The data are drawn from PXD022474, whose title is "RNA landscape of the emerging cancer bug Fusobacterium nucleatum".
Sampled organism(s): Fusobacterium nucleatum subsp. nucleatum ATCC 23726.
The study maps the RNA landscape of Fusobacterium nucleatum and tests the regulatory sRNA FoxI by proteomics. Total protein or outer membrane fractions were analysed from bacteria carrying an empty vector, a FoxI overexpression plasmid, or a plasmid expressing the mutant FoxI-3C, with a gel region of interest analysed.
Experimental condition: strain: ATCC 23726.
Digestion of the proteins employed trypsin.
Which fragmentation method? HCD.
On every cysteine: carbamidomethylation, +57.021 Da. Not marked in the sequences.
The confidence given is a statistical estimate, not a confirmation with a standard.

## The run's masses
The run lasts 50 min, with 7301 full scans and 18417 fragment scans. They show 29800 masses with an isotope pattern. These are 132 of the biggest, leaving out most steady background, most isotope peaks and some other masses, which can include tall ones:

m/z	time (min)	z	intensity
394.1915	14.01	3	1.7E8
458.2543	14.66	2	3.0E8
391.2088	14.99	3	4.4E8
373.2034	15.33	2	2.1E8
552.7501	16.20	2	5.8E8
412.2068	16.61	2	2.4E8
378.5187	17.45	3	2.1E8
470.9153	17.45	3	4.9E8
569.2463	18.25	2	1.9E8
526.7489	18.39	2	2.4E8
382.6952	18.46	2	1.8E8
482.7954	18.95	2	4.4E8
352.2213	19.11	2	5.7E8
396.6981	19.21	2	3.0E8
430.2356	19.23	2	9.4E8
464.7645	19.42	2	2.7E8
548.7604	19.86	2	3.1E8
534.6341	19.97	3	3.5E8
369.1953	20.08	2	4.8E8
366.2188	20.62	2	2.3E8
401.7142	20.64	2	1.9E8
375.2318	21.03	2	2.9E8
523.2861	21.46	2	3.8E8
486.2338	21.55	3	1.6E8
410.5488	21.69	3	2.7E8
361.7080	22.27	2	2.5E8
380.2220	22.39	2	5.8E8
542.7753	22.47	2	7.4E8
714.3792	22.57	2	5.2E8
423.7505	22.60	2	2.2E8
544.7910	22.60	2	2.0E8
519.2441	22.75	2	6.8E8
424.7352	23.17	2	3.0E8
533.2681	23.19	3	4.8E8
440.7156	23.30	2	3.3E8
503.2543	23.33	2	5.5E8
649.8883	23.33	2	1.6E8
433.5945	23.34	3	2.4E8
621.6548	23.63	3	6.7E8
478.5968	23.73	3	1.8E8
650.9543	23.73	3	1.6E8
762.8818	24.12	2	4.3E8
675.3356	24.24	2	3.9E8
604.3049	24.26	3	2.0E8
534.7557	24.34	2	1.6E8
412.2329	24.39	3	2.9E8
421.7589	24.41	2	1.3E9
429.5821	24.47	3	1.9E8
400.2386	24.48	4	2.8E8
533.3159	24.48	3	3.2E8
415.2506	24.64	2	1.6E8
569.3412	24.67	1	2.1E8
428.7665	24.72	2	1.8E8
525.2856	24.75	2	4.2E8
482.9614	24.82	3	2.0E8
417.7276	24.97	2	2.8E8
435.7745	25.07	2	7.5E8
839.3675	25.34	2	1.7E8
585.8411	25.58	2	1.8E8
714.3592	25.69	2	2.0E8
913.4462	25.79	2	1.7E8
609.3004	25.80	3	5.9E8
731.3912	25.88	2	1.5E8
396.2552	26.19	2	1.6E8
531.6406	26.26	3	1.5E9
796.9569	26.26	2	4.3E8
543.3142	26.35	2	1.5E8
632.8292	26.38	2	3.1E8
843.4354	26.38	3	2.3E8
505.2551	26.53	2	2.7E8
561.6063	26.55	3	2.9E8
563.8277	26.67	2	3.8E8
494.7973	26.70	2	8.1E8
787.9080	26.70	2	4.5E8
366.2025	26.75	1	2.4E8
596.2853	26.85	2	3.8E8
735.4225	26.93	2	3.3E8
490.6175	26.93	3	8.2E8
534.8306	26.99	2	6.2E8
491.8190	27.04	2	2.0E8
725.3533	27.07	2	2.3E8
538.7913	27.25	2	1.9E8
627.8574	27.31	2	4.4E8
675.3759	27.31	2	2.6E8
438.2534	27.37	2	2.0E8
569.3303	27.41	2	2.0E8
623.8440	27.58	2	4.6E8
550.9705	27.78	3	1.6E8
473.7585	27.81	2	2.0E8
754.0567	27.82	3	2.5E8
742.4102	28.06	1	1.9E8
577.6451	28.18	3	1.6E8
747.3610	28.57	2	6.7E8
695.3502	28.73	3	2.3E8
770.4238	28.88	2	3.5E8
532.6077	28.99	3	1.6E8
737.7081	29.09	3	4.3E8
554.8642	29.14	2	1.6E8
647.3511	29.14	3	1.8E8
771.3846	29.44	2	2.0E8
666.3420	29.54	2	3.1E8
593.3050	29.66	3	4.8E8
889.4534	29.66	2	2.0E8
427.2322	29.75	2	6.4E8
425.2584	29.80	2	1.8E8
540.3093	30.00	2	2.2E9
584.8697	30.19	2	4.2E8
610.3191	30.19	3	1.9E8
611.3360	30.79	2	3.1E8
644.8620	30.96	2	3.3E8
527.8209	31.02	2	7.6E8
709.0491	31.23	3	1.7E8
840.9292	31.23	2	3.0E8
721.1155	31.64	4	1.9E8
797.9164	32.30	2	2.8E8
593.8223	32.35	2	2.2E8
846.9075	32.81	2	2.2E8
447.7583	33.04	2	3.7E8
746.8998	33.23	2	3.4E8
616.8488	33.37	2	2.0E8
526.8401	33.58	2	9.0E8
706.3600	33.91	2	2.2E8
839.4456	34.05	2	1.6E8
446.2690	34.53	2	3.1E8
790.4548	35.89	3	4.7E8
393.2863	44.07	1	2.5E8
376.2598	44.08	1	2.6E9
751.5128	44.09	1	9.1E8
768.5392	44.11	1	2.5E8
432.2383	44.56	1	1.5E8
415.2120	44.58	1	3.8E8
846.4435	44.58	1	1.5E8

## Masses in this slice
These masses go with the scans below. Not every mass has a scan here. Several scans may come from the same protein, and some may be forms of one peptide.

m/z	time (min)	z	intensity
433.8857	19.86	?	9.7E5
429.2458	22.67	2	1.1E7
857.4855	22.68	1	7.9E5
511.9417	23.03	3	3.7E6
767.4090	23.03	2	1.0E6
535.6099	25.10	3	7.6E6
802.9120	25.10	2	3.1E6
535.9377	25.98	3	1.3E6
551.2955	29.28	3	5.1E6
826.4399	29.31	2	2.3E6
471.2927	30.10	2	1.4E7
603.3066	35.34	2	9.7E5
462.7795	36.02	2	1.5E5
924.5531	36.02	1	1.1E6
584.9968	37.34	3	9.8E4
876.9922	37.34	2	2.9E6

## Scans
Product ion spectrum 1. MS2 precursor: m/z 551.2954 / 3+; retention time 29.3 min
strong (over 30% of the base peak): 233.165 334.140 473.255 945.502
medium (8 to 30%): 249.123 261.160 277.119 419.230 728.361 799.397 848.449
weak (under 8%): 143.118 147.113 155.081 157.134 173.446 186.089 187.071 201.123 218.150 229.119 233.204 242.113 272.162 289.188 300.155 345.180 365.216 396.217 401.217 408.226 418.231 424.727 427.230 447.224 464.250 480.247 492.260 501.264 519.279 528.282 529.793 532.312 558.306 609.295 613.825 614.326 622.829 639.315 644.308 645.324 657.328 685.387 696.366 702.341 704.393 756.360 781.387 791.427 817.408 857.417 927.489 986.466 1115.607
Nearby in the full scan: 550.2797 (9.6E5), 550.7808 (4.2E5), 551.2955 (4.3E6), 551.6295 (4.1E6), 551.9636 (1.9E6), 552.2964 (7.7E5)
Top hit: FLFEGLPGSGKTEAAK
Reliability: 99%
Source protein: ATPase, AAA family (spoVK, D5RFJ7)
Peaks accounted for:
* 147.113 = y1
* 155.081 = internal PG
* 187.071 = internal EG
* 201.123 = y2-NH3
* 218.150 = y2
* 233.165 = a2
* 242.113 = internal PGS
* 249.123 = internal FE-CO
* 261.160 = b2
* 272.162 = y3-NH3
* 277.119 = internal FE
* 289.188 = y3
* 300.155 = internal EGL
* 334.140 = internal FEG
* 396.217 = y8^2
* 408.226 = b3
* 418.231 = y4
* 424.727 = y9^2
* 427.230 = internal PGSGK
* 447.224 = internal LFEG
* 464.250 = y10-H2O^2
* 473.255 = y10^2
* 501.264 = y5-H2O
* 519.279 = y5
* 528.282 = internal PGSGKT
* 529.793 = y11^2
* 558.306 = y12^2
* 613.825 = y13-H2O^2
* 614.326 = y13-H2O^2 iso1
* 622.829 = y13^2
* 696.366 = y14^2
* 704.393 = y7
* 791.427 = y8
* 848.449 = y9
* 927.489 = y10-H2O
* 945.502 = y10
* 1115.607 = y12

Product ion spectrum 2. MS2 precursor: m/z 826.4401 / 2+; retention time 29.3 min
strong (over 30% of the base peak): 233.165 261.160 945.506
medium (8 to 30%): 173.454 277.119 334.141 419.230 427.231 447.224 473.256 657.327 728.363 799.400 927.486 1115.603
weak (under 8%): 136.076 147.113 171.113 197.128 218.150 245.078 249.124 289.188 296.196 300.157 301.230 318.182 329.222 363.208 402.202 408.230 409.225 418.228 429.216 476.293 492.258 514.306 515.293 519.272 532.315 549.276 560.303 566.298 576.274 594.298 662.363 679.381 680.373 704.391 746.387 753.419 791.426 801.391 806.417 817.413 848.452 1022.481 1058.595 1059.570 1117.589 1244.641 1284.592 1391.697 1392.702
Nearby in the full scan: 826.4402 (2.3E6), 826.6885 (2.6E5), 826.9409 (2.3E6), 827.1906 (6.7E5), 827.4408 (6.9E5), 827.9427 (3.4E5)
The same neutral mass as scan 1, in a different charge state and at about the same time. Shared peaks include scan 1's y4, y5, y7, y8, y9, y10, y10^2 and y12.
Top hit: FLFEGLPGSGKTEAAK
Reliability: 99%
Source protein: ATPase, AAA family (spoVK, D5RFJ7)
Peaks accounted for:
* 147.113 = y1
* 171.113 = internal GL
* 218.150 = y2
* 233.165 = a2
* 249.124 = internal FE-CO
* 261.160 = b2
* 277.119 = internal FE
* 289.188 = y3
* 300.157 = internal EGL
* 334.141 = internal FEG
* 408.230 = b3
* 418.228 = y4
* 427.231 = internal PGSGK
* 447.224 = internal LFEG
* 473.256 = y10^2
* 519.272 = y5
* 566.298 = a5
* 576.274 = b5-H2O
* 594.298 = b5
* 704.391 = y7
* 791.426 = y8
* 848.452 = y9
* 927.486 = y10-H2O
* 945.506 = y10
* 1058.595 = y11
* 1115.603 = y12
* 1244.641 = y13
* 1391.697 = y14
* 1392.702 = y14 iso1

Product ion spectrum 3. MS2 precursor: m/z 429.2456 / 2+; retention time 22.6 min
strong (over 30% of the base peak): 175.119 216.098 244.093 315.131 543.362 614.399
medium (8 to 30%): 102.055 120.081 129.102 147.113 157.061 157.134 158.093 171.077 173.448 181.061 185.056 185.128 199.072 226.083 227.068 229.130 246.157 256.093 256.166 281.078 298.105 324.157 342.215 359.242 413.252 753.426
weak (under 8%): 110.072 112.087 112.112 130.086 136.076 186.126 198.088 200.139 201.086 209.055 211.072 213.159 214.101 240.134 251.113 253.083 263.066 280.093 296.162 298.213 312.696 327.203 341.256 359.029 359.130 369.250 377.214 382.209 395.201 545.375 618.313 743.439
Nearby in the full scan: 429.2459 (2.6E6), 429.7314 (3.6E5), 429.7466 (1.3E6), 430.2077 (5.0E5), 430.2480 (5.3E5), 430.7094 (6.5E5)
Top hit: NEAIAIAR
Reliability: 99%
Source protein: ATPase, AAA family (spoVK, D5RFJ7)
Peaks accounted for:
* 102.055 = immonium E
* 112.087 = immonium R-NH3
* 157.134 = internal AI-CO
* 158.093 = y1-NH3
* 175.119 = y1
* 185.128 = internal AI
* 201.086 = internal EA
* 216.098 = a2
* 226.083 = b2-H2O
* 227.068 = b2-NH3
* 229.130 = y2-NH3
* 244.093 = b2
* 246.157 = y2
* 256.166 = internal AIA
* 298.105 = b3-NH3
* 298.213 = internal IAI
* 315.131 = b3
* 342.215 = y3-NH3
* 359.242 = y3
* 369.250 = internal AIAI
* 413.252 = y4-NH3
* 543.362 = y5
* 614.399 = y6
* 743.439 = y7

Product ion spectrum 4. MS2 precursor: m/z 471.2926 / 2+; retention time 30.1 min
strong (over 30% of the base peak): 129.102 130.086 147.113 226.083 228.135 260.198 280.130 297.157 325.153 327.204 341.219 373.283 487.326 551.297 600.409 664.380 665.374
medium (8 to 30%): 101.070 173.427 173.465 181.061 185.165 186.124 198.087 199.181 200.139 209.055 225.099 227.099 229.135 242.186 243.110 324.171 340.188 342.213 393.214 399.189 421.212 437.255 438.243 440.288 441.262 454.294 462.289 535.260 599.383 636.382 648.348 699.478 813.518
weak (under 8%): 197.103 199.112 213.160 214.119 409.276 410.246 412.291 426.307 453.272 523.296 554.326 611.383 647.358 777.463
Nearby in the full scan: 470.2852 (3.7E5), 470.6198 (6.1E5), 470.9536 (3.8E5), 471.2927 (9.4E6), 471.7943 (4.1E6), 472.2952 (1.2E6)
Top hit: QNVLNLIK
Reliability: 99%
Source protein: ATPase, AAA family (spoVK, D5RFJ7)
Peaks accounted for:
* 101.070 = a1
* 129.102 = y1-H2O
* 130.086 = y1-NH3
* 147.113 = y1
* 185.165 = internal VL-CO
* 186.124 = internal NV-CO
* 200.139 = internal LN-CO
* 213.160 = internal VL
* 214.119 = internal NV
* 225.099 = b2-H2O
* 226.083 = b2-NH3
* 228.135 = internal LN
* 242.186 = y2-H2O
* 243.110 = b2
* 260.198 = y2
* 324.171 = b3-H2O
* 325.153 = b3-NH3
* 327.204 = internal NVL
* 341.219 = internal LNL
* 373.283 = y3
* 437.255 = b4-H2O
* 440.288 = internal VLNL
* 462.289 = p-H2O^2
* 487.326 = y4
* 551.297 = b5-H2O
* 600.409 = y5
* 664.380 = b6-H2O
* 699.478 = y6
* 777.463 = b7-H2O
* 813.518 = y7

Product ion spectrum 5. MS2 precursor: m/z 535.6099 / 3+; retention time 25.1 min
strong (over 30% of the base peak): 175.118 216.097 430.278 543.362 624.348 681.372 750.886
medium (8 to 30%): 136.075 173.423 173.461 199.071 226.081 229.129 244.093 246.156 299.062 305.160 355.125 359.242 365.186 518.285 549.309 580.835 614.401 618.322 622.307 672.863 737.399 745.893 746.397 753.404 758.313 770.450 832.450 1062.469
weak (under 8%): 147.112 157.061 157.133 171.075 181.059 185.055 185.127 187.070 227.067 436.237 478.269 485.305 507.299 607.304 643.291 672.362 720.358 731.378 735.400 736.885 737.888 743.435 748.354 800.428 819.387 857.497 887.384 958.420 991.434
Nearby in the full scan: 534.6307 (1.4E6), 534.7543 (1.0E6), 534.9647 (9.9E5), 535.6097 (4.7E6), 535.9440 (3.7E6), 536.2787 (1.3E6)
Compared with scan 3, the neutral mass is about 747.33 Da heavier. The peaks in common include that scan's b2, y1, y2, y3, y5, y6 and y7. Moved by the same mass: scan 3's b3 to 1062.469 (b9 here).
Top hit: NENSFRNEAIAIAR
Reliability: 99%
Source protein: ATPase, AAA family (spoVK, D5RFJ7)
Peaks accounted for:
* 175.118 = y1
* 216.097 = a2
* 226.081 = b2-H2O
* 227.067 = b2-NH3
* 229.129 = y2-NH3
* 244.093 = b2
* 246.156 = y2
* 359.242 = y3
* 430.278 = y4
* 507.299 = y9^2
* 543.362 = y5
* 580.835 = y10^2
* 614.401 = y6
* 624.348 = y11^2
* 672.362 = y12-H2O^2
* 672.863 = y12-NH3^2
* 681.372 = y12^2
* 736.885 = y13-H2O^2
* 743.435 = y7
* 745.893 = y13^2
* 746.397 = y13^2 iso1
* 857.497 = y8
* 991.434 = b8
* 1062.469 = b9

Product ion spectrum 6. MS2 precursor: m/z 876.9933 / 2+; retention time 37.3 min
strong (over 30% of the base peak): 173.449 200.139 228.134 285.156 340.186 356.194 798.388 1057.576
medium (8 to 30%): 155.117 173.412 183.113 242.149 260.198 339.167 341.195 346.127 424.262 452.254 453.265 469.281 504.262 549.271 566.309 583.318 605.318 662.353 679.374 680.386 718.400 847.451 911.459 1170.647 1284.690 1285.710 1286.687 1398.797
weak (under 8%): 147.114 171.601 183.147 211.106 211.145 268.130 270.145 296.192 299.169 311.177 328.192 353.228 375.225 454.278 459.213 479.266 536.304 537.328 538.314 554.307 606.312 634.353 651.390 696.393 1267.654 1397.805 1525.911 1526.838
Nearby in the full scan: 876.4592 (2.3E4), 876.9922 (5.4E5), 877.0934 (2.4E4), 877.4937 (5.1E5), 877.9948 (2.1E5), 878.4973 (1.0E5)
Top hit: NLGALNLPLEITEDIK
Reliability: 99%
Source protein: ATPase, AAA family (spoVK, D5RFJ7)
Peaks accounted for:
* 147.114 = y1
* 200.139 = a2
* 211.106 = b2-NH3
* 211.145 = internal LP
* 228.134 = b2
* 242.149 = internal LGA
* 260.198 = y2
* 268.130 = b3-NH3
* 285.156 = b3
* 299.169 = internal ALN
* 339.167 = b4-NH3
* 340.186 = internal PLE
* 346.127 = internal TED
* 356.194 = b4
* 375.225 = y3
* 452.254 = b5-NH3
* 459.213 = internal ITED
* 469.281 = b5
* 504.262 = y4
* 583.318 = b6
* 605.318 = y5
* 634.353 = y11-NH3^2
* 679.374 = b7-NH3
* 696.393 = b7
* 718.400 = y6
* 847.451 = y7
* 1057.576 = y9
* 1170.647 = y10
* 1267.654 = y11-NH3
* 1284.690 = y11
* 1397.805 = y12
* 1398.797 = y12 iso1

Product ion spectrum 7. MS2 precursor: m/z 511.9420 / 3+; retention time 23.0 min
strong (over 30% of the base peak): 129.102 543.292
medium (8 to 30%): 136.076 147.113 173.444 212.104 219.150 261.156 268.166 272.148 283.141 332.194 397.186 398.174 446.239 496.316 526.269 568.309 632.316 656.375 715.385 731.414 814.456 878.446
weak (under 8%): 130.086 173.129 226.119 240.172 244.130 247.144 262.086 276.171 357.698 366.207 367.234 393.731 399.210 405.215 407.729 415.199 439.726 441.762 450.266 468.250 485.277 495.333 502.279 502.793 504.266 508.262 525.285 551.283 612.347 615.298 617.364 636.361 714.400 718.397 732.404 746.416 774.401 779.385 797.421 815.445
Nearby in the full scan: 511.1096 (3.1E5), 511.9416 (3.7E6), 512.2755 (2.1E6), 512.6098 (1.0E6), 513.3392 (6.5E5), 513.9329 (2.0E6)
Top hit: VFKEINM[+15.9949]IPNANK
Reliability: 99%
Source protein: ATPase, AAA family (spoVK, D5RFJ7)
Peaks accounted for:
* 129.102 = y1-H2O
* 130.086 = y1-NH3
* 147.113 = y1
* 212.104 = internal PN
* 219.150 = a2
* 244.130 = y2-NH3
* 247.144 = b2
* 261.156 = y2
* 262.086 = internal NM[+15.9949]
* 272.148 = y5^2
* 276.171 = internal FK
* 283.141 = internal PNA
* 332.194 = y3
* 357.698 = b6-NH3^2
* 366.207 = b6^2
* 397.186 = internal PNAN
* 405.215 = internal FKE
* 439.726 = b7^2
* 446.239 = y4
* 526.269 = y5-NH3
* 543.292 = y5
* 617.364 = b5
* 656.375 = y6
* 731.414 = b6
* 878.446 = b7

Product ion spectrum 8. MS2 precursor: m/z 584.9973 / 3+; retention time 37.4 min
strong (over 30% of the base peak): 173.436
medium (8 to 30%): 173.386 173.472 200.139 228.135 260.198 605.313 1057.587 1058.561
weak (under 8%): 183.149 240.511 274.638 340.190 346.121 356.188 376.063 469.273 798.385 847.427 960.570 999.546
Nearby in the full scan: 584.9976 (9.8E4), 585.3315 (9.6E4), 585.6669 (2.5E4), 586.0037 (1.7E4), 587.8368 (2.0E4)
Same neutral mass as scan 6, at another charge and at about the same time. The peaks in common include scan 6's b2, b4, b5, y2, y5 and y9.
Top hit: NLGALNLPLEITEDIK
Reliability: 90%
Source protein: ATPase, AAA family (spoVK, D5RFJ7)
Peaks accounted for:
* 200.139 = a2
* 228.135 = b2
* 260.198 = y2
* 356.188 = b4
* 469.273 = b5
* 605.313 = y5
* 847.427 = y7
* 1057.587 = y9

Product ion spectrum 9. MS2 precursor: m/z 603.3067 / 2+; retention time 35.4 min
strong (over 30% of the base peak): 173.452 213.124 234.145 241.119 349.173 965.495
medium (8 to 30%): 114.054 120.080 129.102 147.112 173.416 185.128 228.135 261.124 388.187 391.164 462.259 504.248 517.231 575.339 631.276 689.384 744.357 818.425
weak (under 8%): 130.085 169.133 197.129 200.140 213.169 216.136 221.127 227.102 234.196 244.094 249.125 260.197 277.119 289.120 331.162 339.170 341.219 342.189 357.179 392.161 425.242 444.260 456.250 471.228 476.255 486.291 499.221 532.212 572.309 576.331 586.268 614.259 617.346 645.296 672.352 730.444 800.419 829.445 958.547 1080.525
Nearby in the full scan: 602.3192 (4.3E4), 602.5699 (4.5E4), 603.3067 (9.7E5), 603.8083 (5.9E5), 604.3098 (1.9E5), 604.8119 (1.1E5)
Top hit: [+26.0157]-VDFENLIDSK
Reliability: 90%
Source protein: ATPase, AAA family (spoVK, D5RFJ7)
Peaks accounted for:
* 120.080 = immonium F
* 129.102 = y1-H2O
* 130.085 = y1-NH3
* 147.112 = y1
* 200.140 = internal NL-CO
* 213.124 = a2
* 216.136 = y2-H2O
* 228.135 = internal NL
* 234.145 = y2
* 241.119 = b2
* 244.094 = internal EN
* 249.125 = internal FE-CO
* 277.119 = internal FE
* 331.162 = y3-H2O
* 339.170 = internal ENL-H2O
* 341.219 = internal NLI
* 349.173 = y3
* 357.179 = internal ENL
* 388.187 = b3
* 391.164 = internal FEN
* 462.259 = y4
* 499.221 = b4-H2O
* 504.248 = internal FENL
* 517.231 = b4
* 575.339 = y5
* 631.276 = b5
* 672.352 = y6-NH3
* 689.384 = y6
* 744.357 = b6
* 800.419 = y7-H2O
* 818.425 = y7
* 965.495 = y8
* 1080.525 = y9

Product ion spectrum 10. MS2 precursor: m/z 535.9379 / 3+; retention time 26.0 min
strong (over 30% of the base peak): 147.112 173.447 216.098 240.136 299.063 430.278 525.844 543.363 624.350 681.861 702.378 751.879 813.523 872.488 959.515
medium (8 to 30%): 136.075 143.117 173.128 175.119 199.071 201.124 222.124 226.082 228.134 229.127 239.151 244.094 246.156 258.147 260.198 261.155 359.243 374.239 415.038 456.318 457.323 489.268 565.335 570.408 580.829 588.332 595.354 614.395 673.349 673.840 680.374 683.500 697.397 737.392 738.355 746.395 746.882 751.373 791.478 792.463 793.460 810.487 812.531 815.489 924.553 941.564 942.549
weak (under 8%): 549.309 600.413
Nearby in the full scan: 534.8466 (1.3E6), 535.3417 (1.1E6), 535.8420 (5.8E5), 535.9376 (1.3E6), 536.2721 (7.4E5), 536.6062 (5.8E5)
Relative to scan 5, the neutral mass is about 0.98 Da heavier. Shared peaks include scan 5's y1, y2, y3, y4, y5, y6, y10^2 and y11^2. Shifted by that mass, divided by the ion's charge: scan 5's y12^2 to 681.861, y13^2 to 746.395.
Top hit: NEN[+0.9840]SFRNEAIAIAR
Reliability: 99%
Source protein: ATPase, AAA family (spoVK, D5RFJ7)
Peaks accounted for:
* 175.119 = y1
* 216.098 = a2
* 226.082 = b2-H2O
* 229.127 = y2-NH3
* 244.094 = b2
* 246.156 = y2
* 359.243 = y3
* 430.278 = y4
* 543.363 = y5
* 580.829 = y10^2
* 614.395 = y6
* 624.350 = y11^2
* 673.349 = y12-NH3^2
* 681.861 = y12^2
* 746.395 = y13^2

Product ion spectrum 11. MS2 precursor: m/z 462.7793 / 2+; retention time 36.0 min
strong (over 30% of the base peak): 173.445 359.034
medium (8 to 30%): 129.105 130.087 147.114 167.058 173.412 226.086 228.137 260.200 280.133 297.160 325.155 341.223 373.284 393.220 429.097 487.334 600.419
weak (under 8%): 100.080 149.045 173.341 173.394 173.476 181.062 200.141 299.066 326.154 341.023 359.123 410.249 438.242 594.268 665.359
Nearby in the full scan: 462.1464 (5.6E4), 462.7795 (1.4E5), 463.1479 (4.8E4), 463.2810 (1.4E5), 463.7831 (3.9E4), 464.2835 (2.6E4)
Relative to scan 4, this peptide measures about 17.03 Da lighter. Shared peaks include that scan's y1, y2, y3, y4 and y5. Shifted by that mass: scan 4's b2 to 226.086.
Top hit: [-17.0265]-QNVLNLIK
Reliability: 99%
Source protein: ATPase, AAA family (spoVK, D5RFJ7)
Peaks accounted for:
* 129.105 = y1-H2O
* 130.087 = y1-NH3
* 147.114 = y1
* 226.086 = b2
* 260.200 = y2
* 297.160 = a3
* 325.155 = b3
* 341.223 = internal LNL
* 373.284 = y3
* 438.242 = b4
* 487.334 = y4
* 600.419 = y5

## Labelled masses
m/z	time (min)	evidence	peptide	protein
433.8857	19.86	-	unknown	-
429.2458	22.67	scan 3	NEAIAIAR	spoVK
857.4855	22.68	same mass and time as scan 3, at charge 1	NEAIAIAR	spoVK
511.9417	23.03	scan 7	VFKEINM[+15.9949]IPNANK	spoVK
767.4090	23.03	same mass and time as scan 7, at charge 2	VFKEINM[+15.9949]IPNANK	spoVK
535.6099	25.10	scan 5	NENSFRNEAIAIAR	spoVK
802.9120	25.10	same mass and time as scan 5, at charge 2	NENSFRNEAIAIAR	spoVK
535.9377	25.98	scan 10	NEN[+0.9840]SFRNEAIAIAR	spoVK
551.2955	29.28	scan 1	FLFEGLPGSGKTEAAK	spoVK
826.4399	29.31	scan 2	FLFEGLPGSGKTEAAK	spoVK
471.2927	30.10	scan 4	QNVLNLIK	spoVK
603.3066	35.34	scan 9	[+26.0157]-VDFENLIDSK	spoVK
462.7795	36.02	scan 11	[-17.0265]-QNVLNLIK	spoVK
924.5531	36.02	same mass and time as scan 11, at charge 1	[-17.0265]-QNVLNLIK	spoVK
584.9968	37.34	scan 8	NLGALNLPLEITEDIK	spoVK
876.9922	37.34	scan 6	NLGALNLPLEITEDIK	spoVK

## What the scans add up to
- Scans 1, 2, 3, 4, 5, 6, 7, 8, 9, 10 and 11: 7 peptides of ATPase, AAA family (spoVK, D5RFJ7). These scans cover residues 37-44, 50-63, 106-121, 136-151, 164-173 and 184-196 of its 388 residues.